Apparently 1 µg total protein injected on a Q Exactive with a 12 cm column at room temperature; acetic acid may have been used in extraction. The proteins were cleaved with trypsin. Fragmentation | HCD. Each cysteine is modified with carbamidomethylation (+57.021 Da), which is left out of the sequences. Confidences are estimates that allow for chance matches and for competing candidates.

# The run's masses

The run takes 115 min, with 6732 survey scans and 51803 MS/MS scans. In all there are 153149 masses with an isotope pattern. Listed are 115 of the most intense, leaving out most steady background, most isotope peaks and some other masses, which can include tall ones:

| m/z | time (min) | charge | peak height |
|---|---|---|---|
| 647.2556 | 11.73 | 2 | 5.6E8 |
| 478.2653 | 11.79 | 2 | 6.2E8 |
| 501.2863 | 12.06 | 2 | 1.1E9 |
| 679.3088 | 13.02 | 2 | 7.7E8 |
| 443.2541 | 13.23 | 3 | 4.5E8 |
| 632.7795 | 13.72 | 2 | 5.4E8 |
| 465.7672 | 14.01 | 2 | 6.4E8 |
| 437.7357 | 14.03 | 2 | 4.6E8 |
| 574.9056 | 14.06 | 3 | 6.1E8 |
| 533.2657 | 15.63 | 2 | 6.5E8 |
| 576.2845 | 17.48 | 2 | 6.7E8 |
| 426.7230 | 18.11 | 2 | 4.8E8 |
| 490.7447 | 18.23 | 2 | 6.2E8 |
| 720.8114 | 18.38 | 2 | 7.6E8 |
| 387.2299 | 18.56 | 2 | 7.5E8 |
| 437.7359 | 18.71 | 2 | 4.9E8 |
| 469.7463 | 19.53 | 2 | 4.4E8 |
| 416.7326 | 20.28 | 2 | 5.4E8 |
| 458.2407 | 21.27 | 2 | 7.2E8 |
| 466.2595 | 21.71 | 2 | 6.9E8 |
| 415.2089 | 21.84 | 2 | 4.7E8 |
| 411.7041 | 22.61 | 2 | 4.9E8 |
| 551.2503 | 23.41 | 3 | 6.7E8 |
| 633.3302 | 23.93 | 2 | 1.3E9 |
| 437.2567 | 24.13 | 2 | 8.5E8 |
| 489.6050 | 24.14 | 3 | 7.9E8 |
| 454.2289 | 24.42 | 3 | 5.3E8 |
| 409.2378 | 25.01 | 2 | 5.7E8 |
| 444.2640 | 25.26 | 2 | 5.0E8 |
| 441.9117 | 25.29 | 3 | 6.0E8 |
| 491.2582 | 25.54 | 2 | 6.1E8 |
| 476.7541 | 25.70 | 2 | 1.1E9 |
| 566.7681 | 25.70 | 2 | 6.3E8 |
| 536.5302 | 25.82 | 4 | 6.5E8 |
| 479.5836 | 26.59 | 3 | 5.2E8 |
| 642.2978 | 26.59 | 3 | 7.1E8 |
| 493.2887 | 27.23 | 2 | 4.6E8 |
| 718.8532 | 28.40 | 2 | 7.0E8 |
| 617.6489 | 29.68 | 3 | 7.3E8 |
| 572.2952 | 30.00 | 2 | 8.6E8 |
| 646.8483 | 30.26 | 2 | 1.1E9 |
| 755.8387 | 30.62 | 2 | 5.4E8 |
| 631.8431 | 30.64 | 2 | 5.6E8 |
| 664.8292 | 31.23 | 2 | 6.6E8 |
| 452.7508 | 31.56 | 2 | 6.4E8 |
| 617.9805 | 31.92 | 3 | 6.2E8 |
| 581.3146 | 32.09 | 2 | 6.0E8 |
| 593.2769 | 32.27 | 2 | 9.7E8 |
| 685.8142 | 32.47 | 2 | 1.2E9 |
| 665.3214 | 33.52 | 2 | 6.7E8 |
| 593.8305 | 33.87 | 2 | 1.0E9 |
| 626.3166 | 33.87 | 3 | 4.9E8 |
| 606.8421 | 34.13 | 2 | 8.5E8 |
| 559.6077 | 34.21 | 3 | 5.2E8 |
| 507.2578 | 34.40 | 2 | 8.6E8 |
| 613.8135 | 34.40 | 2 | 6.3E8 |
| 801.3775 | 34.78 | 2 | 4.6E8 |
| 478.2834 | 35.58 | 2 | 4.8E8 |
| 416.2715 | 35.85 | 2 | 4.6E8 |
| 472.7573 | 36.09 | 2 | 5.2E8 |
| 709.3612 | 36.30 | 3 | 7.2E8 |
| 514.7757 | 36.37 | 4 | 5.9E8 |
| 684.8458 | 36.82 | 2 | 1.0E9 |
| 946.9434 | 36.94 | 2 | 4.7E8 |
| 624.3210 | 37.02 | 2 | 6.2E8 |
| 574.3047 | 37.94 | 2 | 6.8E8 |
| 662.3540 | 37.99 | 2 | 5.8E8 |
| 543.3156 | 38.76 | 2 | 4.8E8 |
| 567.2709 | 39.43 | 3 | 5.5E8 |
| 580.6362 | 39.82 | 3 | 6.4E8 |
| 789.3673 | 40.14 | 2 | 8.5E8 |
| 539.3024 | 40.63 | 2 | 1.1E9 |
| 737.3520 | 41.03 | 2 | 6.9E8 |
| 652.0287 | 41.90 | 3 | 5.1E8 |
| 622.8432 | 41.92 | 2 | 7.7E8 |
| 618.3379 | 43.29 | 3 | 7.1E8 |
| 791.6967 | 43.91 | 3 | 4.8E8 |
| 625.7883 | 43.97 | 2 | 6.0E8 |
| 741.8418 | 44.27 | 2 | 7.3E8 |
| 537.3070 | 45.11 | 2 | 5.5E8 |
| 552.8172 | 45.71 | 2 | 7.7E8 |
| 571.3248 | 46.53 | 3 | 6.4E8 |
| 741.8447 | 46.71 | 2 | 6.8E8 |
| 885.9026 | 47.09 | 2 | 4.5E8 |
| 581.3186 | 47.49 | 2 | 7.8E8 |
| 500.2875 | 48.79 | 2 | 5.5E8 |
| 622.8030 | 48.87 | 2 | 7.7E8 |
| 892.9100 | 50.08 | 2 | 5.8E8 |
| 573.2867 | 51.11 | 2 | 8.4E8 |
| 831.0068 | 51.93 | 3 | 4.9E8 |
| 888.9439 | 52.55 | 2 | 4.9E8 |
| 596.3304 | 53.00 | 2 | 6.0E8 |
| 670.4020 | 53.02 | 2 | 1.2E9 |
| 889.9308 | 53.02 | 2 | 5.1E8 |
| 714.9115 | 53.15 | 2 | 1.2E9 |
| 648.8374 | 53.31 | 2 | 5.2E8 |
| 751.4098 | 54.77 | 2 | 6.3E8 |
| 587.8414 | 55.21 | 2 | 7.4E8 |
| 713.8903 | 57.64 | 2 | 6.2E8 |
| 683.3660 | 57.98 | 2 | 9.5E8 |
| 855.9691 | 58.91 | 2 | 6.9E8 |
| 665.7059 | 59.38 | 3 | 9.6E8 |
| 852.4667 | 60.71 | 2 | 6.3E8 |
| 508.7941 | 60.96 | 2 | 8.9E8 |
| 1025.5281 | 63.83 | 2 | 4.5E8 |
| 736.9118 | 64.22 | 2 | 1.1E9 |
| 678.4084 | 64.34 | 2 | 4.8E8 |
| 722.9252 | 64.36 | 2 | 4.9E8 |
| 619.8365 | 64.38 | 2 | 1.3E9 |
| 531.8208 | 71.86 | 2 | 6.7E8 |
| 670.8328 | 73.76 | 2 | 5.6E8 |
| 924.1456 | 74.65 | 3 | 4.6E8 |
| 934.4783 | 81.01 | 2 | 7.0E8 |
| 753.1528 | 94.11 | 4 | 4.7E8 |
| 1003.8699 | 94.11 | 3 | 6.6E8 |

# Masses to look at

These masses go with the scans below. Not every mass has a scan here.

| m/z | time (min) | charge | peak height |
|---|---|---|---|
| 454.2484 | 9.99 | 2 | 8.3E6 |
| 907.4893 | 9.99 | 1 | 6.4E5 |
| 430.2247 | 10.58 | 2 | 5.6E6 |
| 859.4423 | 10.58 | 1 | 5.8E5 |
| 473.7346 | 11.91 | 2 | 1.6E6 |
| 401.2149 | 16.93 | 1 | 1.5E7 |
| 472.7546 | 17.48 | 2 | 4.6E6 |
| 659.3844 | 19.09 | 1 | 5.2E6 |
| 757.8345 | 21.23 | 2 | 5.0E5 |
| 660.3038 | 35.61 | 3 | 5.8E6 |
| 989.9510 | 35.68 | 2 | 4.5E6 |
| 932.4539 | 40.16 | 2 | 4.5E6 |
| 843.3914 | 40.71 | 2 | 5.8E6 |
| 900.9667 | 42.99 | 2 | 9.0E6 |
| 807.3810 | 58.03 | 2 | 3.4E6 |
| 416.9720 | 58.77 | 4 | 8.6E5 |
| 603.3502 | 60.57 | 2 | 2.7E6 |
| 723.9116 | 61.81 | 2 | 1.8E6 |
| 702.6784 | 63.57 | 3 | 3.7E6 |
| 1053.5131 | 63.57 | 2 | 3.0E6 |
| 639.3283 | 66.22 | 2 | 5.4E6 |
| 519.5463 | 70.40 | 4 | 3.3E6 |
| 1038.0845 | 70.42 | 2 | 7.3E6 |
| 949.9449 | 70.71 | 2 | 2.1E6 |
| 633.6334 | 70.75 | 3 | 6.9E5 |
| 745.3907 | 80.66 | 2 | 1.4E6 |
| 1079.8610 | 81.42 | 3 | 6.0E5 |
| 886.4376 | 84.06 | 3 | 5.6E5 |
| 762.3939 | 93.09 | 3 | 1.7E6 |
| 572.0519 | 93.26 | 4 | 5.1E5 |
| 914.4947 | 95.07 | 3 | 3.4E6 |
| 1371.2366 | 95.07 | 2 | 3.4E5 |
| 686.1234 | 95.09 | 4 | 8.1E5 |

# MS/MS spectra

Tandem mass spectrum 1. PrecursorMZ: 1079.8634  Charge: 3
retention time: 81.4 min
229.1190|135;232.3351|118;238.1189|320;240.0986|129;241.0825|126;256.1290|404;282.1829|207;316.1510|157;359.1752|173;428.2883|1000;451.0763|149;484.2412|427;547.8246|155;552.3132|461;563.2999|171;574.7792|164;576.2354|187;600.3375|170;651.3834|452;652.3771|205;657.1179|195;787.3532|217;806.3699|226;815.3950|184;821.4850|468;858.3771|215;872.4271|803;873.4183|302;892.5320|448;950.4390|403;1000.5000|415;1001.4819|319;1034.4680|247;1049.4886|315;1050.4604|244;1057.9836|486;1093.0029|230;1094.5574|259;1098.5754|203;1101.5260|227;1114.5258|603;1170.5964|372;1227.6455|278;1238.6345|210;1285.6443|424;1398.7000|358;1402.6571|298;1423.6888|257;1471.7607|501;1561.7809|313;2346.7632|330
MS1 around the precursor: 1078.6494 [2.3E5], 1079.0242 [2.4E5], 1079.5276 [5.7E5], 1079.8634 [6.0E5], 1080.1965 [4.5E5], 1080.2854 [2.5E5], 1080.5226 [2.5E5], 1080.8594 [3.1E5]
Annotation: 428.2883 -> y4; 872.4271 -> y8; 1000.5000 -> y9 +Q; 1170.5964 -> y11 +GL; 1285.6443 -> y12 +D; 1398.7000 -> y13 +L; 1561.7809 -> y14 +Y; 256.1290 -> b3 +SAP; 238.1189 -> b3-H2O; 787.3532 -> b8-H2O; 282.1829 -> PLA internal; 316.1510 -> SID internal; 484.2412 -> PASID internal
Top candidate: SAPASIDYVEDSLAQQYLDGLQGEEEPLAK with an M+1 precursor (highly likely, 85%) or anything else (less likely, 15%)

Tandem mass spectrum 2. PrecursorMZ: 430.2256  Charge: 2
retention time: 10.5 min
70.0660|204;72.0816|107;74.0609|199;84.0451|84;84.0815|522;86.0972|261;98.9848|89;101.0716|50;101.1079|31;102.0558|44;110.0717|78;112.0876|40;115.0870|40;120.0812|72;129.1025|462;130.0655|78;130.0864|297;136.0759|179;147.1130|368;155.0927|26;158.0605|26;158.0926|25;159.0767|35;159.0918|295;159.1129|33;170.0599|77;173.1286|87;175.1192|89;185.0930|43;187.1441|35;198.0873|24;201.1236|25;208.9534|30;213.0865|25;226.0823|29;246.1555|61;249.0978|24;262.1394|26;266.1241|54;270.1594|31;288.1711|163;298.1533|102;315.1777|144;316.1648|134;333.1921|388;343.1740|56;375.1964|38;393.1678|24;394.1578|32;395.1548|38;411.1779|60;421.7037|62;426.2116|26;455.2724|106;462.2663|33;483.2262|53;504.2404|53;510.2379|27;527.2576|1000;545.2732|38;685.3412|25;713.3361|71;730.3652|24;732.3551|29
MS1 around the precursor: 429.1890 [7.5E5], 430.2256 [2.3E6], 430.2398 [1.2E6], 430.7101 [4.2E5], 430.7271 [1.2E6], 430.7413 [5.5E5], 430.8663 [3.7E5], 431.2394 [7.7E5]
Annotation: 147.1130 -> y1 +K; 333.1921 -> y2 +W; 545.2732 -> y4 +PD; 159.0767 -> b2 +TG; 315.1777 -> b3 +R; 527.2576 -> b5 +PD; 713.3361 -> b6 +W; 129.1025 -> y1-H2O; 130.0864 -> y1-NH3; 316.1648 -> y2-NH3; 298.1533 -> b3-NH3; 74.0609 -> a1; 685.3412 -> a6; 185.0930 -> PD-CO internal; 213.0865 -> PD internal; 426.2116 -> GRPD internal; 70.0660 -> P immonium; 84.0815 -> K-NH3 immonium; 101.1079 -> K immonium; 112.0876 -> R-NH3 immonium; 159.0918 -> W immonium
Top candidate: TGRPDWK (almost certain, 98%)

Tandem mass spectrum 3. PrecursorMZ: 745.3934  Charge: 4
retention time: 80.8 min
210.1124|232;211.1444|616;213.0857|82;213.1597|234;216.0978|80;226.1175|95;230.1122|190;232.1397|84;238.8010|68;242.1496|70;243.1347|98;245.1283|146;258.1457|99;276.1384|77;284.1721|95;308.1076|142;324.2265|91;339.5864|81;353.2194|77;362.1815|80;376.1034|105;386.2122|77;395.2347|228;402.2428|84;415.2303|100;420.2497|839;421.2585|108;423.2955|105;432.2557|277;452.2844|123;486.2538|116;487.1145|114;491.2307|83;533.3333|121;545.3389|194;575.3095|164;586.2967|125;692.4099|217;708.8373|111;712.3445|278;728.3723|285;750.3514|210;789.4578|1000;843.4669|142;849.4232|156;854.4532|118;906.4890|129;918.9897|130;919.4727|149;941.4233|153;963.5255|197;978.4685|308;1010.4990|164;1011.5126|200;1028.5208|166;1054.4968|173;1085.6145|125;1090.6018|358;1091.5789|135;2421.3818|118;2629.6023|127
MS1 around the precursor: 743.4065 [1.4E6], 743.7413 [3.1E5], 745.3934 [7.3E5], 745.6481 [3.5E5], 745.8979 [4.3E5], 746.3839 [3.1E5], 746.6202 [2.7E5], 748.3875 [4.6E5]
Annotation: 284.1721 -> y2 +HK; 486.2538 -> y4 +MA; 712.3445 -> y6 +PE; 941.4233 -> y8 +ND; 1054.4968 -> y9 +L; 919.4727 -> y16++; 586.2967 -> b5; 728.3723 -> b7 +AA; 1028.5208 -> b11; 906.4890 -> b18++; 1010.4990 -> b11-H2O
Top candidate: STIHFAAVGGSLPLLQ(+0.98)FAILNDPEMAHK (more likely than not, 75%) or STIHFAAVGGSLPLLQFAILNDPEMAHK with an M+1 precursor (less likely, 15%)
Deamidation and a 13C precursor both add about 1 Da.

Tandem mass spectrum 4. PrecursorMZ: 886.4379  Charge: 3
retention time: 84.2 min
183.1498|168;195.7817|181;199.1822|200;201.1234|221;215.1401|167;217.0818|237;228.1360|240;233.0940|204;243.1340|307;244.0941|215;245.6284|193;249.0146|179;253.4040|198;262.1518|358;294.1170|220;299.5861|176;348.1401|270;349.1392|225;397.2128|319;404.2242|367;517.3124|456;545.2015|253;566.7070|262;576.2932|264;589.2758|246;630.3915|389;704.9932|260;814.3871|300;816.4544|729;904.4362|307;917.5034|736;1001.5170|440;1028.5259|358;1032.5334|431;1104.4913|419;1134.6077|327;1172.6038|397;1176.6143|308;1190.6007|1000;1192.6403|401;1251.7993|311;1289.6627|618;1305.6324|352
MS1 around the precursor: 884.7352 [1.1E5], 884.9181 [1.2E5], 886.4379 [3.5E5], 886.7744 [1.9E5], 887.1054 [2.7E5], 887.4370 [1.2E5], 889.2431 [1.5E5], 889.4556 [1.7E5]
Annotation: 262.1518 -> y2 +SR; 404.2242 -> y4 +AA; 517.3124 -> y5 +L; 630.3915 -> y6 +I; 816.4544 -> y8 +GE; 917.5034 -> y9 +T; 1032.5334 -> y10 +D; 1190.6007 -> y12 +GT; 1289.6627 -> y13 +V; 576.2932 -> b5; 1172.6038 -> y12-H2O; 348.1401 -> b3-H2O; 1104.4913 -> b10-H2O; 215.1401 -> EI-CO internal; 217.0818 -> TD internal; 243.1340 -> EI internal
Top candidate: MSFPIGEMQTFVVGTDTGEILAASR (highly likely, 90%)

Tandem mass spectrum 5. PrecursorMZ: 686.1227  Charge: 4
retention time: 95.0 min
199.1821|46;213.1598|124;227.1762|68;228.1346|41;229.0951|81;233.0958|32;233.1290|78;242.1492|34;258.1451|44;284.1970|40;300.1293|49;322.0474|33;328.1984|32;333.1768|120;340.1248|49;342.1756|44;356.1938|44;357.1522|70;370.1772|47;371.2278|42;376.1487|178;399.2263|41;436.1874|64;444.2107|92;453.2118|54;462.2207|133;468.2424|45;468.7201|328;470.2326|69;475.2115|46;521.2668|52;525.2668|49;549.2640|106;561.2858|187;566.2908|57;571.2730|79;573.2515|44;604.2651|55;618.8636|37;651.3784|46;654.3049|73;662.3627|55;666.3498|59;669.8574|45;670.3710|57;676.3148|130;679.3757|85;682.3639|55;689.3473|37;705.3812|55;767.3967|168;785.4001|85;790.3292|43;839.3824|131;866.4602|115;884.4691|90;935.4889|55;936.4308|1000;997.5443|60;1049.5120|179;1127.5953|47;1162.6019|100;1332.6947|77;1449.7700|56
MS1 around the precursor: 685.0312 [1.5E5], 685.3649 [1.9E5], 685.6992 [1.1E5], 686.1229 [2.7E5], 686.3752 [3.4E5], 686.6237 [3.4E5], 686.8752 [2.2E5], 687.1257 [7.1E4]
Annotation: 333.1768 -> y3 +GEK; 462.2207 -> y4 +E; 561.2858 -> y5 +V; 676.3148 -> y6 +D; 839.3824 -> y7 +Y; 936.4308 -> y8 +P; 468.7201 -> y8++; 1049.5120 -> y9 +L; 525.2668 -> y9++; 1162.6019 -> y10 +L; 1332.6947 -> y12 +GI; 213.1598 -> b2 +LV; 399.2263 -> b4 +GE; 571.2730 -> b6 +DG; 785.4001 -> b8 +LT; 884.4691 -> b9 +V; 997.5443 -> b10 +L; 258.1451 -> y2-H2O; 444.2107 -> y4-H2O; 666.3498 -> b7-H2O; 767.3967 -> b8-H2O; 866.4602 -> b9-H2O; 1449.7700 -> b15-NH3; 371.2278 -> a4; 199.1821 -> LL-CO internal; 227.1762 -> LL internal; 228.1346 -> LN internal; 229.0951 -> NN internal; 242.1492 -> AGI internal; 284.1970 -> GIL internal; 300.1293 -> NNA internal; 342.1756 -> LNN internal; 356.1938 -> NAGI internal; 357.1522 -> NNAG internal; 376.1487 -> PYD internal; 604.2651 -> PYDVE internal
Top candidate: LVGEDGLTVLLNNAGILLPYDVEGEK (almost certain, 99%)

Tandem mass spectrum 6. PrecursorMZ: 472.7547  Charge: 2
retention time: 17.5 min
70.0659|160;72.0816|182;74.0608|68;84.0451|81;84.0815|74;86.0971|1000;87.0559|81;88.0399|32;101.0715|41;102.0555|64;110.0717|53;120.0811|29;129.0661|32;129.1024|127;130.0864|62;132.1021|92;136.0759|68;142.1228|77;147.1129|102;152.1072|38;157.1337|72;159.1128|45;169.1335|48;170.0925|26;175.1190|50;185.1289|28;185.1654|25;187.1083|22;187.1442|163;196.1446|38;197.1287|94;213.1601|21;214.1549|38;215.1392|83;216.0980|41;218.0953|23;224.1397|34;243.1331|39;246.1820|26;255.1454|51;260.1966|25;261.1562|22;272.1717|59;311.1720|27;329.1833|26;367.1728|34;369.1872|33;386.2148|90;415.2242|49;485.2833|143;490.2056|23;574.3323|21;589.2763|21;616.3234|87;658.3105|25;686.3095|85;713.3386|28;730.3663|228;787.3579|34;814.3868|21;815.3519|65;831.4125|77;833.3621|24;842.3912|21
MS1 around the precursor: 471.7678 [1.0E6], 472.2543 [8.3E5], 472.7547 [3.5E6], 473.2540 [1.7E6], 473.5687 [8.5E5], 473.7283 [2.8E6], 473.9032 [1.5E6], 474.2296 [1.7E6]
Annotation: 175.1190 -> y1 +R; 272.1717 -> y2 +P; 386.2148 -> y3 +N; 485.2833 -> y4 +V; 616.3234 -> y5 +M; 730.3663 -> y6 +N; 831.4125 -> y7 +T; 215.1392 -> b2 +LT; 329.1833 -> b3 +N; 255.1454 -> y2-NH3; 369.1872 -> y3-NH3; 713.3386 -> y6-NH3; 814.3868 -> y7-NH3; 197.1287 -> b2-H2O; 311.1720 -> b3-H2O; 187.1442 -> a2; 216.0980 -> TN internal; 70.0659 -> P immonium; 72.0816 -> V immonium; 74.0608 -> T immonium; 86.0971 -> L/I immonium; 87.0559 -> N immonium
Top candidate: LTNMVNPR (almost certain, 99%)

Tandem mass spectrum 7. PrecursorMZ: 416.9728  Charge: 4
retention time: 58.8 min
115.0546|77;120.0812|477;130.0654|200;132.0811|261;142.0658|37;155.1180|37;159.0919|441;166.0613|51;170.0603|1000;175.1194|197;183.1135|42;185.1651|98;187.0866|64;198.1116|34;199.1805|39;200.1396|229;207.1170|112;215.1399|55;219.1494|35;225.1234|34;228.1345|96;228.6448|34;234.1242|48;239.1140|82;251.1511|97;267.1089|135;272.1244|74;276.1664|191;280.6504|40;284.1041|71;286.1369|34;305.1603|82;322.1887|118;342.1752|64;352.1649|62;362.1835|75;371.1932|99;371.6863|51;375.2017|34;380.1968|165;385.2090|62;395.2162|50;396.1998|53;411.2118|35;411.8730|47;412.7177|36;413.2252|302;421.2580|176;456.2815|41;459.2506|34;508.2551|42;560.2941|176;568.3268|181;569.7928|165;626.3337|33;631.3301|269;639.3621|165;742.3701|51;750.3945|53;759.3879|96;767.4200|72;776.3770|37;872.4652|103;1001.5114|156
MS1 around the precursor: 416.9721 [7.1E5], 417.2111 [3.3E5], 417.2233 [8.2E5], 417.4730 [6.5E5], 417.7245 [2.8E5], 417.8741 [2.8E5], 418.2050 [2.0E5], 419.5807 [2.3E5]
Annotation: 175.1194 -> y1 +R; 276.1664 -> y2 +T; 413.2252 -> y3 +H; 207.1170 -> y3++; 560.2941 -> y4 +F; 280.6504 -> y4++; 631.3301 -> y5 +A; 759.3879 -> y6 +Q; 380.1968 -> y6++; 872.4652 -> y7 +L; 1001.5114 -> y8 +E; 569.7928 -> y9++ +H; 626.3337 -> y10++ +I; 395.2162 -> y3-H2O; 198.1116 -> y3-H2O++; 742.3701 -> y6-NH3; 371.1932 -> y6-H2O++; 371.6863 -> y6-NH3++; 284.1041 -> b2-NH3; 396.1998 -> b3-H2O; 776.3770 -> b6-NH3; 412.7177 -> parent-NH3++++; 200.1396 -> NL-CO internal; 228.1345 -> NL internal; 239.1140 -> HT internal; 251.1511 -> IH internal; 267.1089 -> HE internal; 508.2551 -> HELQ internal; 120.0812 -> F immonium; 159.0919 -> W immonium
Top candidate: WNLIHELQAFHTR (almost certain, 99%)

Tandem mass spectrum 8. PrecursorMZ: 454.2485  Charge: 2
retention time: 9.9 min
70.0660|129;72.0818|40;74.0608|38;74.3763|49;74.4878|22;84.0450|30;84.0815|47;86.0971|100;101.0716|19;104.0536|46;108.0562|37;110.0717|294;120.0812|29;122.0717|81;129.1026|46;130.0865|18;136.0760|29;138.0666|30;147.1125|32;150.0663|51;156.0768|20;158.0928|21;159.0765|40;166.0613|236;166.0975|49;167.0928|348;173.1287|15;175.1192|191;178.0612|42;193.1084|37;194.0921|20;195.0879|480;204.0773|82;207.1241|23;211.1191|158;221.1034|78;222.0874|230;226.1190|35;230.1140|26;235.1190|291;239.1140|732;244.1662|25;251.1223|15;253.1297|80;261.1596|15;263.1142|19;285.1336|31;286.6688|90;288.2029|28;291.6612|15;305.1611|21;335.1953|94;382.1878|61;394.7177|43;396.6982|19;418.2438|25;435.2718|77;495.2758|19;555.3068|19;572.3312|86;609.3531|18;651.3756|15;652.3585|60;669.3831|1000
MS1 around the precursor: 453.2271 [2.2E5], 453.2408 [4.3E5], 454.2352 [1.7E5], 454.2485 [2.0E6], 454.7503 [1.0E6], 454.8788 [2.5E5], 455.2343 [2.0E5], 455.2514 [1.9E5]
Annotation: 175.1192 -> y1 +R; 288.2029 -> y2 +I; 435.2718 -> y3 +F; 572.3312 -> y4 +H; 286.6688 -> y4++; 669.3831 -> y5 +P; 335.1953 -> y5++; 239.1140 -> b2 +TH; 158.0928 -> y1-NH3; 418.2438 -> y3-NH3; 555.3068 -> y4-NH3; 652.3585 -> y5-NH3; 221.1034 -> b2-H2O; 74.0608 -> a1; 211.1191 -> a2; 207.1241 -> HP-CO internal; 235.1190 -> HP internal; 261.1596 -> FI internal; 285.1336 -> HF internal; 382.1878 -> PHF internal; 70.0660 -> P immonium; 86.0971 -> L/I immonium; 110.0717 -> H immonium; 120.0812 -> F immonium
Top candidate: THPHFIR (almost certain, 99%)

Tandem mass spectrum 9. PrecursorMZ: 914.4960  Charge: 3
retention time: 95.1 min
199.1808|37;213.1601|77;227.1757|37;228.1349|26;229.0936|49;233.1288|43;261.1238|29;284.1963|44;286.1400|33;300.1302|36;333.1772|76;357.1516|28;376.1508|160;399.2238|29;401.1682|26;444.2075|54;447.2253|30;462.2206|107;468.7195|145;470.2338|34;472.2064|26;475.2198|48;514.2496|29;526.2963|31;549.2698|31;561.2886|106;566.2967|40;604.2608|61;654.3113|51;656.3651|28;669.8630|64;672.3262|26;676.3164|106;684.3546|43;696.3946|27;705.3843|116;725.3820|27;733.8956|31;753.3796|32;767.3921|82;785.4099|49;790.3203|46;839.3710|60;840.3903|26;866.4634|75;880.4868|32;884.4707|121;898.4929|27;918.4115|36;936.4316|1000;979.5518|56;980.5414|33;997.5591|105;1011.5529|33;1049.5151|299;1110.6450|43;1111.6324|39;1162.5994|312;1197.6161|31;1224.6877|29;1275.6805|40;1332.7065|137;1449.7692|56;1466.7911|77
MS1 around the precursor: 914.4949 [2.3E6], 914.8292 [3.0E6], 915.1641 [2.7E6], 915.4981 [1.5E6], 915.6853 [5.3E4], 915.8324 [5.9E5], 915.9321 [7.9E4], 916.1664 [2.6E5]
Same neutral mass as scan 5, at another charge and at about the same time. The peaks in common include that scan's y5, y6, y7, y8, y8++, y9, y10 and y12.
Annotation: 333.1772 -> y3 +GEK; 462.2206 -> y4 +E; 561.2886 -> y5 +V; 676.3164 -> y6 +D; 839.3710 -> y7 +Y; 936.4316 -> y8 +P; 468.7195 -> y8++; 1049.5151 -> y9 +L; 1162.5994 -> y10 +L; 1275.6805 -> y11 +I; 1332.7065 -> y12 +G; 213.1601 -> b2 +LV; 399.2238 -> b4 +GE; 514.2496 -> b5 +D; 684.3546 -> b7 +GL; 785.4099 -> b8 +T; 884.4707 -> b9 +V; 997.5591 -> b10 +L; 1110.6450 -> b11 +L; 1224.6877 -> b12 +N; 1466.7911 -> b15 +NAG; 444.2075 -> y4-H2O; 767.3921 -> b8-H2O; 866.4634 -> b9-H2O; 979.5518 -> b10-H2O; 1449.7692 -> b15-NH3; 656.3651 -> a7; 199.1808 -> LL-CO internal; 227.1757 -> LL internal; 228.1349 -> LN internal; 229.0936 -> NN internal; 233.1288 -> PY-CO internal; 261.1238 -> PY internal; 284.1963 -> GIL internal; 286.1400 -> VGE internal; 300.1302 -> NNA internal; 357.1516 -> NNAG internal; 376.1508 -> PYD internal; 401.1682 -> VGED internal; 475.2198 -> PYDV internal; 604.2608 -> PYDVE internal
Top candidate: LVGEDGLTVLLNNAGILLPYDVEGEK (almost certain, 99%)

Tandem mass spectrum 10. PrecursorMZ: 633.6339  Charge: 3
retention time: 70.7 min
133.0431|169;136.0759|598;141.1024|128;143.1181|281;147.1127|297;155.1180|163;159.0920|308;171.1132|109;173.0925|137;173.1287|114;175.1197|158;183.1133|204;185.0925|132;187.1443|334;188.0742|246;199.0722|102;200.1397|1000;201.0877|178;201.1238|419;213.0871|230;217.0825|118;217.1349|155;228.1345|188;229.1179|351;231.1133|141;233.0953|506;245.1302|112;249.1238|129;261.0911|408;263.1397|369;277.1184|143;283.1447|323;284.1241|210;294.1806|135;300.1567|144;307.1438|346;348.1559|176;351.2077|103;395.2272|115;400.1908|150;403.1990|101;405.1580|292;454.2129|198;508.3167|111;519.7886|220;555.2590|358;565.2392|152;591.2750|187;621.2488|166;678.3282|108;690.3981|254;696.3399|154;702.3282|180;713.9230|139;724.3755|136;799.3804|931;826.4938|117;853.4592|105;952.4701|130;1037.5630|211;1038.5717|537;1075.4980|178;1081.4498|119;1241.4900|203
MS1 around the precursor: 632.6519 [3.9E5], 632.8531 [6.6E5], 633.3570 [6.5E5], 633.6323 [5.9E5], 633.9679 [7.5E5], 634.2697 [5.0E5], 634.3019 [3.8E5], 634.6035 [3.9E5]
Annotation: 147.1127 -> y1 +K; 395.2272 -> y3 +FT; 555.2590 -> y4 +C; 702.3282 -> y5 +F; 799.3804 -> y6 +P; 400.1908 -> y6++; 1075.4980 -> y8 +FE; 696.3399 -> b7; 565.2392 -> b6-H2O; 678.3282 -> b7-H2O; 283.1447 -> a2; 405.1580 -> PFC internal; 133.0431 -> C(cam) immonium; 136.0759 -> Y immonium
Top candidate: FYGGTGIQFEPFCFTK (highly likely, 90%)

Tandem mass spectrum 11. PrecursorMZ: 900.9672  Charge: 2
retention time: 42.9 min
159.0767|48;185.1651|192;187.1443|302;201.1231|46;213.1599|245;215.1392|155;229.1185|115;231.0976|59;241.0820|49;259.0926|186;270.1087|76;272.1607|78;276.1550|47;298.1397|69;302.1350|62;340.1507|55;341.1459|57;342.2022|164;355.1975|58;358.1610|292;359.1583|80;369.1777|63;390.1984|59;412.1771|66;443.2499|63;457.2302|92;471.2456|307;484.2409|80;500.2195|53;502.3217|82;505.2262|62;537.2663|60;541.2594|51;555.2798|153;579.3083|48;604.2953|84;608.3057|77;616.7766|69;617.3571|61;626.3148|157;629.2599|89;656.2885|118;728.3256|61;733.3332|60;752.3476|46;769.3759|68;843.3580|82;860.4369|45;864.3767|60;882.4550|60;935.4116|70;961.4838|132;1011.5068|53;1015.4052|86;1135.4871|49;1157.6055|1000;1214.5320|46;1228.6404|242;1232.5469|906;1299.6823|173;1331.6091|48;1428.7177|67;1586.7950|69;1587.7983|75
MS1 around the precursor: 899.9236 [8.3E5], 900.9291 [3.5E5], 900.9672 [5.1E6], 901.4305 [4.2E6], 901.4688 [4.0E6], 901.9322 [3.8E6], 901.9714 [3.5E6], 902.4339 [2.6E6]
Annotation: 276.1550 -> y2 +EK; 502.3217 -> y4 +LL; 617.3571 -> y5 +D; 860.4369 -> y7 +NE; 961.4838 -> y8 +T; 1157.6055 -> y10 +PV; 579.3083 -> y10++; 1228.6404 -> y11 +A; 1299.6823 -> y12 +A; 1428.7177 -> y13 +E; 1586.7950 -> y15 +GT; 215.1392 -> b2 +TL; 272.1607 -> b3 +G; 355.1975 -> b4-H2O; 484.2409 -> b5-H2O; 555.2798 -> b6-H2O; 626.3148 -> b7-H2O; 187.1443 -> a2; 302.1350 -> TEA internal; 340.1507 -> EDL-H2O internal; 358.1610 -> EDL internal; 359.1583 -> GTEA internal; 369.1777 -> EAAP internal; 541.2594 -> PVTNE internal; 656.2885 -> PVTNED internal; 1587.7983 -> y15 isotope
Top candidate: TLGTEAAPVTNEDLLEK (almost certain, 99%)
Likely also present: IVEEVPAEAMEVDGDAK (2+), giving 213.1599 -> b2; 342.2022 -> b3; 390.1984 -> y4; 471.2456 -> b4; 505.2262 -> y5; 604.2953 -> y6; 733.3332 -> y7; 864.3767 -> y8; 935.4116 -> y9; 1135.4871 -> y11; 1232.5469 -> y12; 1331.6091 -> y13

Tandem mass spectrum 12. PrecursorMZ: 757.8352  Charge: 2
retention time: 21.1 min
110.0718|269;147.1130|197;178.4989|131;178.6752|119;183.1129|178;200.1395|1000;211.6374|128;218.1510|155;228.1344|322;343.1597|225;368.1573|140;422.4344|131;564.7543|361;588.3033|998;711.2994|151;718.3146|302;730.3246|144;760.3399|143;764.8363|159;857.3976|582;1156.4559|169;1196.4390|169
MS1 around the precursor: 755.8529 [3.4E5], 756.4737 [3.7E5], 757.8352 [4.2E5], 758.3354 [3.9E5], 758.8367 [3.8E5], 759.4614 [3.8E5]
Annotation: 147.1130 -> y1 +K; 218.1510 -> y2 +A; 588.3033 -> y6; 760.3399 -> y8 +GD; 857.3976 -> y9 +P; 228.1344 -> b2 +NI; 343.1597 -> b3 +D; 200.1395 -> a2
Top candidate: NIDDEAPGDPSDAAK (almost certain, 99%)

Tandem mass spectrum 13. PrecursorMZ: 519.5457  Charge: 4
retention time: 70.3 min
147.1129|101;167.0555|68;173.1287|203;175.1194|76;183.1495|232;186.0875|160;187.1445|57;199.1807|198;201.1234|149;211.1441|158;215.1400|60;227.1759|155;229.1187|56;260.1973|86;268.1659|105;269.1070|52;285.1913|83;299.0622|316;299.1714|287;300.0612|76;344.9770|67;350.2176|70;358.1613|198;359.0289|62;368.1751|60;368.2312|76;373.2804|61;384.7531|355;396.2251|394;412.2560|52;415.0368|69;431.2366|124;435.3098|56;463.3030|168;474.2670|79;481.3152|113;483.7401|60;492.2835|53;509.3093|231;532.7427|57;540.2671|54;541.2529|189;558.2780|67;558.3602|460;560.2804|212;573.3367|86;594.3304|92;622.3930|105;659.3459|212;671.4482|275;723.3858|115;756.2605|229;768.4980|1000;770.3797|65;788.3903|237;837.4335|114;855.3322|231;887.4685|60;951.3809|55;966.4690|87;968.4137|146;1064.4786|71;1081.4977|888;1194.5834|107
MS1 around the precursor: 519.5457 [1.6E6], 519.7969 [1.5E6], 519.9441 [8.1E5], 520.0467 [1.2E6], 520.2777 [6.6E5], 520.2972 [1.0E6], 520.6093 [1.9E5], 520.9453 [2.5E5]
Annotation: 147.1129 -> y1 +K; 260.1973 -> y2 +L; 373.2804 -> y3 +I; 187.1445 -> y3++; 558.3602 -> y5 +GQ; 671.4482 -> y6 +L; 768.4980 -> y7 +P; 384.7531 -> y7++; 227.1759 -> b2 +IL; 463.3030 -> b4 +VH; 723.3858 -> b6 +ME; 837.4335 -> b7 +N; 966.4690 -> b8 +E; 483.7401 -> b8++; 1081.4977 -> b9 +D; 541.2529 -> b9++; 1194.5834 -> b10 +I; 1064.4786 -> b9-NH3; 532.7427 -> b9-NH3++; 199.1807 -> a2; 435.3098 -> a4; 183.1495 -> LP-CO internal; 186.0875 -> GQ internal; 201.1234 -> DI-CO internal; 211.1441 -> LP internal; 229.1187 -> DI internal; 268.1659 -> PLG internal; 269.1070 -> HM internal; 299.1714 -> LGQ internal; 350.2176 -> LVH internal; 358.1613 -> EDI internal; 368.1751 -> VHM internal; 396.2251 -> PLGQ internal; 412.2560 -> LGQI internal; 509.3093 -> PLGQI internal; 622.3930 -> PLGQIL internal
Top candidate: ILVHMENEDILPLGQILK (almost certain, 99%)

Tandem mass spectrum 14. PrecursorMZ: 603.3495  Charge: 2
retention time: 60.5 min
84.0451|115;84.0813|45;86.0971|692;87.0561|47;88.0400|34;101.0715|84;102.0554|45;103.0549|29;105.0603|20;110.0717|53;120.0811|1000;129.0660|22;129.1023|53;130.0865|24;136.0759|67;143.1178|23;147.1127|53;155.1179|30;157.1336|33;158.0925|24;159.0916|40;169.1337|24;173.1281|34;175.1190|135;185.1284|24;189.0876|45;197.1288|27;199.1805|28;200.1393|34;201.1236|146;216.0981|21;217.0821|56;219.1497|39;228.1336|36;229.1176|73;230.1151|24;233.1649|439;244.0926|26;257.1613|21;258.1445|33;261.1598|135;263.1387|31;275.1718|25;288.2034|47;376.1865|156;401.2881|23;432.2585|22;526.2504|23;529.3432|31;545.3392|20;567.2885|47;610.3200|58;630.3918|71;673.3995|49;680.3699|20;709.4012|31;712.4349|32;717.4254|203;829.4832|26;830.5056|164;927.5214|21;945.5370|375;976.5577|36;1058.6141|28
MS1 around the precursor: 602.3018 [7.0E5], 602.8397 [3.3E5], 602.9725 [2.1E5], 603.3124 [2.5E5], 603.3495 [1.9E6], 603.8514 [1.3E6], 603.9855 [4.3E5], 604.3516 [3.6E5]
Annotation: 175.1190 -> y1 +R; 288.2034 -> y2 +L; 401.2881 -> y3 +I; 529.3432 -> y4 +Q; 630.3918 -> y5 +T; 717.4254 -> y6 +S; 830.5056 -> y7 +L; 945.5370 -> y8 +D; 1058.6141 -> y9 +L; 261.1598 -> b2 +FL; 376.1865 -> b3 +D; 158.0925 -> y1-NH3; 927.5214 -> y8-H2O; 233.1649 -> a2; 173.1281 -> LS-CO internal; 189.0876 -> ST internal; 201.1236 -> LS internal; 229.1176 -> LD internal; 230.1151 -> TQ internal; 84.0451 -> Q-NH3 immonium; 86.0971 -> L/I immonium; 88.0400 -> D immonium; 101.0715 -> Q immonium; 120.0811 -> F immonium
Top candidate: FLDLSTQILR (almost certain, 99%)

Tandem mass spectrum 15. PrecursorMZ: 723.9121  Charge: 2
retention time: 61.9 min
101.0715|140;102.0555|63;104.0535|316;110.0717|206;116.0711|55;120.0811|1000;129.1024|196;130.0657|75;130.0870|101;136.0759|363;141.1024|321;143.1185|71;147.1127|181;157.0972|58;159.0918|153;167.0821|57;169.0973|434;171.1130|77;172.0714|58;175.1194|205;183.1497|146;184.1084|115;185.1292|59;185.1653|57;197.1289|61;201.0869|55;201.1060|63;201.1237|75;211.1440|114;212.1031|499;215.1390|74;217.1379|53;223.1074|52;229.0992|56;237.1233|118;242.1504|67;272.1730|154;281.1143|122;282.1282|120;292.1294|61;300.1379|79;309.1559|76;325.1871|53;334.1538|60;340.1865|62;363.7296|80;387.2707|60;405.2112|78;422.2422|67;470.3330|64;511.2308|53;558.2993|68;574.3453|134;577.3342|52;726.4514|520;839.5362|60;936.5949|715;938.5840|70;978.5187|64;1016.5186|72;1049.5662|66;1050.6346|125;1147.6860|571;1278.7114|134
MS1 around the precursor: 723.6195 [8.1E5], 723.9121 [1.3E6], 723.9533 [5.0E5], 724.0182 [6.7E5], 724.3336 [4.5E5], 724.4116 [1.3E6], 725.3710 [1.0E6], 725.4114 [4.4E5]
Annotation: 175.1194 -> y1 +R; 387.2707 -> y3 +VL; 726.4514 -> y6 +PLE; 363.7296 -> y6++; 839.5362 -> y7 +L; 936.5949 -> y8 +P; 1050.6346 -> y9 +N; 1147.6860 -> y10 +P; 574.3453 -> y10++; 169.0973 -> b2 +AP; 300.1379 -> b3 +M; 511.2308 -> b5 +PN; 282.1282 -> b3-H2O; 141.1024 -> a2; 183.1497 -> PL-CO internal; 184.1084 -> PN-CO internal; 201.1060 -> PM-CO internal; 211.1440 -> PL internal; 212.1031 -> PN internal; 229.0992 -> PM internal; 309.1559 -> PNP internal; 325.1871 -> NPL internal; 340.1865 -> PLE internal; 422.2422 -> PNPL internal; 102.0555 -> E immonium; 104.0535 -> M immonium
Top candidate: APMPNPLPLEVLR (almost certain, 99%)

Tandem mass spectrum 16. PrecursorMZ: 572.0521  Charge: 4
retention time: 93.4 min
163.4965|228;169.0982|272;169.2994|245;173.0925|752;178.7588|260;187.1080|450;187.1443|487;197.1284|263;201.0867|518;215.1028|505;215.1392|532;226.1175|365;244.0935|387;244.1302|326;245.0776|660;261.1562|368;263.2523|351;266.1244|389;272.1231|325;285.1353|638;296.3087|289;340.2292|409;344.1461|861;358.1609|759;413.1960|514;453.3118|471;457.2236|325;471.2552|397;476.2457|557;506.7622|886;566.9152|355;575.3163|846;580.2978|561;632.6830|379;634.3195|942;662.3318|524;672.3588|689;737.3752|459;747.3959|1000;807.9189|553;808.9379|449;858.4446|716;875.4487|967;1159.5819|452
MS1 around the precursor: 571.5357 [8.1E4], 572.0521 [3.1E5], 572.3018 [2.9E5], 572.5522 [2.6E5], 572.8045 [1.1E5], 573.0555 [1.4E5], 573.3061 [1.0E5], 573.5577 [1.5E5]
Annotation: 261.1562 -> y2 +NK; 476.2457 -> y4 +SQ; 634.3195 -> y6 +SA; 747.3959 -> y7 +L; 875.4487 -> y8 +Q; 506.7622 -> y9++ +H; 1159.5819 -> y10 +F; 580.2978 -> y10++; 672.3588 -> y12++ +AI; 807.9189 -> y15++ +AAE; 858.4446 -> y16++ +T; 215.1028 -> b2 +VD; 344.1461 -> b3 +E; 457.2236 -> b4 +I; 244.1302 -> y2-NH3; 187.1080 -> a2; 173.0925 -> TA internal; 187.1443 -> LT-CO internal; 197.1284 -> LT-H2O internal; 201.0867 -> AE internal; 215.1392 -> LT internal; 245.0776 -> DE internal; 266.1244 -> HQ internal; 272.1231 -> AAE internal; 285.1353 -> FH internal; 358.1609 -> DEI internal; 413.1960 -> FHQ internal
Top candidate: VDEILTAAEAIFHQLSASQNK (almost certain, 99%)

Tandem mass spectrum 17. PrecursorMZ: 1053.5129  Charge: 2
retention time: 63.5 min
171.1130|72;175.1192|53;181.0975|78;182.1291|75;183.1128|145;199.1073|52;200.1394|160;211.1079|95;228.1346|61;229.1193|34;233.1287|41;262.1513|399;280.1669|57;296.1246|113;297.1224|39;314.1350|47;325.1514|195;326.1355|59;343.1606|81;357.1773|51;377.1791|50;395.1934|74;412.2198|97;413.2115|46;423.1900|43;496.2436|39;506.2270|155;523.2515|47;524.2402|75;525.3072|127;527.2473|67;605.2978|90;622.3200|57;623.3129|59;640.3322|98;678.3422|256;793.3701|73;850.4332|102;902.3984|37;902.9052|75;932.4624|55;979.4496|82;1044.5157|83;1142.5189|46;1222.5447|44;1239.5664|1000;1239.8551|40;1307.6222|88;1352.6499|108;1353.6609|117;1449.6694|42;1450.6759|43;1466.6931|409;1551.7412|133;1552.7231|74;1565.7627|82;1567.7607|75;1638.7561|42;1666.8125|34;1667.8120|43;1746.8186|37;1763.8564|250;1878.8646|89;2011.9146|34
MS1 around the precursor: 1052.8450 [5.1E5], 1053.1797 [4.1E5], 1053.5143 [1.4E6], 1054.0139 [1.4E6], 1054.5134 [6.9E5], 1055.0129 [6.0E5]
Annotation: 175.1192 -> y1 +R; 262.1513 -> y2 +S; 377.1791 -> y3 +D; 678.3422 -> y6 +STL; 793.3701 -> y7 +D; 979.4496 -> y8 +W; 1142.5189 -> y9 +Y; 1239.5664 -> y10 +P; 1352.6499 -> y11 +L; 1466.6931 -> y12 +N; 1565.7627 -> y13 +V; 1666.8125 -> y14 +T; 1763.8564 -> y15 +P; 228.1346 -> b2 +QV; 343.1606 -> b3 +D; 640.3322 -> b6 +PTV; 1222.5447 -> y10-NH3; 1449.6694 -> y12-NH3; 211.1079 -> b2-NH3; 325.1514 -> b3-H2O; 326.1355 -> b3-NH3; 423.1900 -> b4-NH3; 523.2515 -> b5-H2O; 524.2402 -> b5-NH3; 622.3200 -> b6-H2O; 850.4332 -> b8-NH3; 200.1394 -> a2; 1044.5157 -> parent-H2O++; 171.1130 -> PT-CO internal; 181.0975 -> PT-H2O internal; 199.1073 -> PT internal; 229.1193 -> LD internal; 296.1246 -> DPT-H2O internal; 314.1350 -> DPT internal; 412.2198 -> PTVN internal; 525.3072 -> PTVNL internal; 1353.6609 -> y11 isotope; 1450.6759 -> y12-NH3 isotope; 1667.8120 -> y14 isotope
Top candidate: QVDPTVNLPYWDSTLDSR (almost certain, 99%)

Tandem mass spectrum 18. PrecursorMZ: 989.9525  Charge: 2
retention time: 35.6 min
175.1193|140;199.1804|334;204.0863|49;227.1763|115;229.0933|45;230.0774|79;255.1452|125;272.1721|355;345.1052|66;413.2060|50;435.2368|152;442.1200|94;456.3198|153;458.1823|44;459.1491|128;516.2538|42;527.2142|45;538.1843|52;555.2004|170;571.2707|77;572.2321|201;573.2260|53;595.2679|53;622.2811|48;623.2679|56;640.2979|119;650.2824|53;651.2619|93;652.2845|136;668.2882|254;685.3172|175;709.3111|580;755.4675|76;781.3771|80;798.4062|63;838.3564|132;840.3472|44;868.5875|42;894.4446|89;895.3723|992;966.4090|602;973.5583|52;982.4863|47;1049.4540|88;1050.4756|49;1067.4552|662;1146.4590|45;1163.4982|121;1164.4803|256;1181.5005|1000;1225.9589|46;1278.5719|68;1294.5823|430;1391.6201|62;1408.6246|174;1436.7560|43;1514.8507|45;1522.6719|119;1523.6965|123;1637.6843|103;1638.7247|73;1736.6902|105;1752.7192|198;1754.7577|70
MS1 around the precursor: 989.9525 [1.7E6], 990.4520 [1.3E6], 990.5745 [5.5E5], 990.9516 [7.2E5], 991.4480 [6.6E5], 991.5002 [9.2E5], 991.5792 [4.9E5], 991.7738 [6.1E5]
Annotation: 175.1193 -> y1 +R; 272.1721 -> y2 +P; 435.2368 -> y3 +Y; 595.2679 -> y4 +C; 652.2845 -> y5 +G; 709.3111 -> y6 +G; 838.3564 -> y7 +E; 895.3723 -> y8 +G; 966.4090 -> y9 +A; 1067.4552 -> y10 +T; 1181.5005 -> y11 +N; 1294.5823 -> y12 +L; 1408.6246 -> y13 +N; 1522.6719 -> y14 +N; 1637.6843 -> y15 +D; 1752.7192 -> y16 +D; 227.1763 -> b2 +LI; 571.2707 -> b5 +DDN; 685.3172 -> b6 +N; 798.4062 -> b7 +L; 255.1452 -> y2-NH3; 1049.4540 -> y10-H2O; 1163.4982 -> y11-H2O; 1164.4803 -> y11-NH3; 1391.6201 -> y13-NH3; 668.2882 -> b6-NH3; 781.3771 -> b7-NH3; 894.4446 -> b8-H2O; 199.1804 -> a2; 229.0933 -> NN internal; 230.0774 -> DN internal; 345.1052 -> DDN internal; 459.1491 -> DDNN internal
Top candidate: LIDDNNLNTAGEGGCYPR (almost certain, 99%)

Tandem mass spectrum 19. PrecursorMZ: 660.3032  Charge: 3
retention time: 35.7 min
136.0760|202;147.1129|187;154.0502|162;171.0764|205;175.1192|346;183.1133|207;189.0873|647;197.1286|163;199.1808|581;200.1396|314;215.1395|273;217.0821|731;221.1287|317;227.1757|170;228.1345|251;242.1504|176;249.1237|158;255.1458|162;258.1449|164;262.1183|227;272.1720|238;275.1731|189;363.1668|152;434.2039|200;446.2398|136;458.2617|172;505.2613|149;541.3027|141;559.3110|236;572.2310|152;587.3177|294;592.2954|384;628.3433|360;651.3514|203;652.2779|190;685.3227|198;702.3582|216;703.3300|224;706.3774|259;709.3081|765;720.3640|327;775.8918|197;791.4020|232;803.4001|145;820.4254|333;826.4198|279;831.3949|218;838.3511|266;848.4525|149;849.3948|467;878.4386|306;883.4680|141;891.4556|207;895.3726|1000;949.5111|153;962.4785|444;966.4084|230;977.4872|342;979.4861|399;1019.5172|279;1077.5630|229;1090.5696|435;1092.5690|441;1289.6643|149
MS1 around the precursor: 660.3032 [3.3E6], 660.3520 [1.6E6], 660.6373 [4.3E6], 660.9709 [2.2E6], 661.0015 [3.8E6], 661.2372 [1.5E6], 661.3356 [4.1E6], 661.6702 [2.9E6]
The same neutral mass as scan 18, at another charge and at about the same time. Shared peaks include that scan's b2, y1, y2, y6, y7, y8 and y9.
Annotation: 175.1192 -> y1 +R; 272.1720 -> y2 +P; 709.3081 -> y6; 838.3511 -> y7 +E; 895.3726 -> y8 +G; 966.4084 -> y9 +A; 227.1757 -> b2 +LI; 255.1458 -> y2-NH3; 199.1808 -> a2; 136.0760 -> Y immonium
Top candidate: LIDDNNLNTAGEGGCYPR (almost certain, 99%)
Likely also present: KSEITFNAQLEQSTEQK (3+), giving 147.1129 -> y1; 275.1731 -> y2; 458.2617 -> b4; 505.2613 -> y4; 559.3110 -> b5; 592.2954 -> y5; 706.3774 -> b6; 820.4254 -> b7; 849.3948 -> y7; 891.4556 -> b8; 962.4785 -> y8; 1019.5172 -> b9

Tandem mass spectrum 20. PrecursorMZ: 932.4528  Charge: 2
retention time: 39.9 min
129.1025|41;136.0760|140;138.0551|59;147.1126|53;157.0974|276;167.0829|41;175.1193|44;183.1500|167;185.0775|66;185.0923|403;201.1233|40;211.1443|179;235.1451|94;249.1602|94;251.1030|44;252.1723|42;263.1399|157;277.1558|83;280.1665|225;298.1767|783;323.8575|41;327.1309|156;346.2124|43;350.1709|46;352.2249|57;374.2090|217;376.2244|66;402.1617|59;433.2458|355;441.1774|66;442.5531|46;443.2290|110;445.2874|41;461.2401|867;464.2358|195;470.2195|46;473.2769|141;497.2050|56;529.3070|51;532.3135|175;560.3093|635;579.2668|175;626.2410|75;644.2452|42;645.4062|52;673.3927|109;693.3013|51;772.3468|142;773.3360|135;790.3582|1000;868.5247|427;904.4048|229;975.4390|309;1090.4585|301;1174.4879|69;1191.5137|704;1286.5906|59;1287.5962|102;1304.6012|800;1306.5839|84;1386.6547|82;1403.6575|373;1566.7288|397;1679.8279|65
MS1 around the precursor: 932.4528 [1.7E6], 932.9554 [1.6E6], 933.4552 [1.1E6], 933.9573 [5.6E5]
Annotation: 147.1126 -> y1 +K; 464.2358 -> y4 +STE; 579.2668 -> y5 +D; 693.3013 -> y6 +N; 790.3582 -> y7 +P; 904.4048 -> y8 +N; 975.4390 -> y9 +A; 1090.4585 -> y10 +D; 1191.5137 -> y11 +T; 1304.6012 -> y12 +I; 1403.6575 -> y13 +V; 1566.7288 -> y14 +Y; 1679.8279 -> y15 +I; 185.0923 -> b2 +SP; 298.1767 -> b3 +I; 461.2401 -> b4 +Y; 560.3093 -> b5 +V; 673.3927 -> b6 +I; 129.1025 -> y1-H2O; 772.3468 -> y7-H2O; 773.3360 -> y7-NH3; 1174.4879 -> y11-NH3; 1286.5906 -> y12-H2O; 167.0829 -> b2-H2O; 280.1665 -> b3-H2O; 443.2290 -> b4-H2O; 157.0974 -> a2; 433.2458 -> a4; 532.3135 -> a5; 183.1500 -> PI-CO internal; 211.1443 -> PI internal; 235.1451 -> YV-CO internal; 249.1602 -> IY-CO internal; 263.1399 -> YV internal; 277.1558 -> IY internal; 327.1309 -> PND internal; 374.2090 -> PIY internal; 376.2244 -> IYV internal; 402.1617 -> TDAN internal; 473.2769 -> PIYV internal; 136.0760 -> Y immonium
Top candidate: SPIYVITDANPNDSTEK (almost certain, 99%)

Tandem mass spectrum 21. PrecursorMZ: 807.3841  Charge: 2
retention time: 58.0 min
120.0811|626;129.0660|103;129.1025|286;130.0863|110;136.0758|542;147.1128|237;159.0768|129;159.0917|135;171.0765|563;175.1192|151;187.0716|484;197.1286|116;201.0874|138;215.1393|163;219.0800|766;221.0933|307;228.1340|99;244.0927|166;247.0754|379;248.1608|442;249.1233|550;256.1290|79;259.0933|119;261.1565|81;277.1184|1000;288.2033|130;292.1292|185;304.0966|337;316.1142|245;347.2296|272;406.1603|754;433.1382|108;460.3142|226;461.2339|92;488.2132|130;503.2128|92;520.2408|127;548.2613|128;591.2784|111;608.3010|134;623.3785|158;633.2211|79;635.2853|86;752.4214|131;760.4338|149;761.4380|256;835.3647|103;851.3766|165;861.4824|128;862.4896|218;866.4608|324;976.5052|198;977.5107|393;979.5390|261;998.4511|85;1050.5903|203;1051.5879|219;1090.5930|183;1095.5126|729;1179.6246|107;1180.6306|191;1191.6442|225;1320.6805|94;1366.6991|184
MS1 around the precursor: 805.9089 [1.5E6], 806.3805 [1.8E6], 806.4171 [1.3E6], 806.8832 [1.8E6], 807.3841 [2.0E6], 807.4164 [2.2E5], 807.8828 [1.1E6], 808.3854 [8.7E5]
Annotation: 147.1128 -> y1 +K; 261.1565 -> y2 +N; 461.2339 -> y4 +AE; 608.3010 -> y5 +F; 851.3766 -> y7 +NE; 998.4511 -> y8 +F; 1095.5126 -> y9 +P; 548.2613 -> y9++; 277.1184 -> b2 +FE; 406.1603 -> b3 +E; 129.1025 -> y1-H2O; 130.0863 -> y1-NH3; 591.2784 -> y5-NH3; 249.1233 -> a2; 488.2132 -> PFNE internal; 635.2853 -> PFNEF internal; 120.0811 -> F immonium
Top candidate: FEEIPFNEFAENK (highly likely, 90%)

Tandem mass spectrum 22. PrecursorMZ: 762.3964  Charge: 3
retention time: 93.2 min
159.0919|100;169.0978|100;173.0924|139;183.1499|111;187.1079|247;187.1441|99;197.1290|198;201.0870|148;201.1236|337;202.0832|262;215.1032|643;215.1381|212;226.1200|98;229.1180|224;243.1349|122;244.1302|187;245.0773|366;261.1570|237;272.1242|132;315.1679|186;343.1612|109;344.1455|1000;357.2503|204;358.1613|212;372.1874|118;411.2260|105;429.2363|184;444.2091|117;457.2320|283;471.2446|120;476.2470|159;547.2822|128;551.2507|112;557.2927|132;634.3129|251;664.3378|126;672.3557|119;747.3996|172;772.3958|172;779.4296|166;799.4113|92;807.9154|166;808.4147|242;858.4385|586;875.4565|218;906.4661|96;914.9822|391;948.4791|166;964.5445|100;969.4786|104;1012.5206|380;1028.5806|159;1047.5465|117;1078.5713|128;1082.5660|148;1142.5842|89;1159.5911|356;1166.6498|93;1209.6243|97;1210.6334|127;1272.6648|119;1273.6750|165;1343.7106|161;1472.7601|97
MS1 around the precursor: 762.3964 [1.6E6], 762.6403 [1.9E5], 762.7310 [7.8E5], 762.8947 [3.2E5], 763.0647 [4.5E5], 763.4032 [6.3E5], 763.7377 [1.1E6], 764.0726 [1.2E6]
Same neutral mass as scan 16, in a different charge state and at about the same time. Recurring here: that scan's y4, y6, y7, y8, y10, y12++, y15++ and y16++.
Annotation: 261.1570 -> y2 +NK; 476.2470 -> y4 +SQ; 547.2822 -> y5 +A; 634.3129 -> y6 +S; 747.3996 -> y7 +L; 875.4565 -> y8 +Q; 1012.5206 -> y9 +H; 1159.5911 -> y10 +F; 1272.6648 -> y11 +I; 1343.7106 -> y12 +A; 672.3557 -> y12++; 1472.7601 -> y13 +E; 772.3958 -> y14++ +A; 807.9154 -> y15++ +A; 858.4385 -> y16++ +T; 914.9822 -> y17++ +L; 215.1032 -> b2 +VD; 344.1455 -> b3 +E; 457.2320 -> b4 +I; 1273.6750 -> b12; 244.1302 -> y2-NH3; 372.1874 -> y3-NH3; 799.4113 -> y15-NH3++; 906.4661 -> y17-NH3++; 187.1079 -> a2; 429.2363 -> a4; 173.0924 -> TA internal; 187.1441 -> LT-CO internal; 197.1290 -> LT-H2O internal; 201.0870 -> AE internal; 215.1381 -> LT internal; 243.1349 -> EI internal; 245.0773 -> DE internal; 272.1242 -> AAE internal; 343.1612 -> AAEA internal; 358.1613 -> DEI internal; 471.2446 -> DEIL internal; 808.4147 -> y15++ isotope
Top candidate: VDEILTAAEAIFHQLSASQNK (almost certain, 99%)
Likely also present: VTTPEEIAQVATISANGDTVVGNLISDAMK (4+), giving 201.1236 -> b2; 551.2507 -> y5; 664.3378 -> y6; 948.4791 -> y9; 1047.5465 -> y10

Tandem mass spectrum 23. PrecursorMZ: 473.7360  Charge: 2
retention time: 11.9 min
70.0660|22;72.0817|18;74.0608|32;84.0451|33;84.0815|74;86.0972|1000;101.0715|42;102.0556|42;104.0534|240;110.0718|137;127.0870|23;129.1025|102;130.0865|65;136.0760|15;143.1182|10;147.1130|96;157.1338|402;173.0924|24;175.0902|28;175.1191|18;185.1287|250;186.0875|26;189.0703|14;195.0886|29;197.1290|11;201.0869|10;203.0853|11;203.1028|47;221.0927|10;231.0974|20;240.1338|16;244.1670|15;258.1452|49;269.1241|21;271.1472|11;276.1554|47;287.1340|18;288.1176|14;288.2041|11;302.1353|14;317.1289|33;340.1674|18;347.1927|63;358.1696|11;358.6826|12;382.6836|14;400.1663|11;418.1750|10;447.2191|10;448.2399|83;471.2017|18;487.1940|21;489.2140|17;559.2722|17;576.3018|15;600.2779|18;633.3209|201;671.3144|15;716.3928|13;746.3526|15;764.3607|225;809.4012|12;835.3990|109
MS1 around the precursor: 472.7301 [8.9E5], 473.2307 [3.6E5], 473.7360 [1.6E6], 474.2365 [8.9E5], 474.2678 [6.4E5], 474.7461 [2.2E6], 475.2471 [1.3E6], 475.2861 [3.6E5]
Annotation: 147.1130 -> y1 +K; 276.1554 -> y2 +E; 347.1927 -> y3 +A; 809.4012 -> y7; 195.0886 -> b2 +HG; 487.1940 -> b4 +YE; 600.2779 -> b5 +L; 671.3144 -> b6 +A; 129.1025 -> y1-H2O; 130.0865 -> y1-NH3; 258.1452 -> y2-H2O; 84.0451 -> E-H2O immonium; 84.0815 -> K-NH3 immonium; 86.0972 -> L/I immonium; 102.0556 -> E immonium; 110.0718 -> H immonium; 136.0760 -> Y immonium
Top candidate: HGYELAEK (almost certain, 99%)

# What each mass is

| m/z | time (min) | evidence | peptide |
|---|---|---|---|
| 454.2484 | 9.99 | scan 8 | THPHFIR |
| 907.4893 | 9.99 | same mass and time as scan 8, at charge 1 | THPHFIR |
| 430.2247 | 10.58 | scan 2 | TGRPDWK |
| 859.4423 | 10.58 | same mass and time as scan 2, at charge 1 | TGRPDWK |
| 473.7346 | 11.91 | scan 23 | HGYELAEK |
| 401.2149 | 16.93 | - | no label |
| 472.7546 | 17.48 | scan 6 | LTNMVNPR |
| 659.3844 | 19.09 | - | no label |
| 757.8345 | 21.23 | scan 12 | NIDDEAPGDPSDAAK |
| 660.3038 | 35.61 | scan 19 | LIDDNNLNTAGEGGCYPR |
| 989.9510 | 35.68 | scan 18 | LIDDNNLNTAGEGGCYPR |
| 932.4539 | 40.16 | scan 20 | SPIYVITDANPNDSTEK |
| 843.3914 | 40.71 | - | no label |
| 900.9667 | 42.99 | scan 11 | TLGTEAAPVTNEDLLEK |
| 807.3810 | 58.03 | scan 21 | FEEIPFNEFAENK |
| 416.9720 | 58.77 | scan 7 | WNLIHELQAFHTR |
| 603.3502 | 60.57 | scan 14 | FLDLSTQILR |
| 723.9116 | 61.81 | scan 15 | APMPNPLPLEVLR |
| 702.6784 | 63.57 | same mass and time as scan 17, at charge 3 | QVDPTVNLPYWDSTLDSR |
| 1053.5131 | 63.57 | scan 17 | QVDPTVNLPYWDSTLDSR |
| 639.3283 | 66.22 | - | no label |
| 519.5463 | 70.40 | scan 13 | ILVHMENEDILPLGQILK |
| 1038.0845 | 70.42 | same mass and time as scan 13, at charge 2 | ILVHMENEDILPLGQILK |
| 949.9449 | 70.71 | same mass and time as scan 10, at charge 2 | FYGGTGIQFEPFCFTK |
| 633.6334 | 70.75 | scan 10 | FYGGTGIQFEPFCFTK |
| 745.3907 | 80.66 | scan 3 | STIHFAAVGGSLPLLQ(+0.98)FAILNDPEMAHK (uncertain) |
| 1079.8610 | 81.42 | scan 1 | SAPASIDYVEDSLAQQYLDGLQGEEEPLAK with an M+1 precursor |
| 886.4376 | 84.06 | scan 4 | MSFPIGEMQTFVVGTDTGEILAASR |
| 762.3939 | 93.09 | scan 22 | VDEILTAAEAIFHQLSASQNK |
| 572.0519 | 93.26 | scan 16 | VDEILTAAEAIFHQLSASQNK |
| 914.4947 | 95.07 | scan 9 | LVGEDGLTVLLNNAGILLPYDVEGEK |
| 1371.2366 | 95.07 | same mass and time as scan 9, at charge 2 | LVGEDGLTVLLNNAGILLPYDVEGEK |
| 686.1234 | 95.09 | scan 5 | LVGEDGLTVLLNNAGILLPYDVEGEK |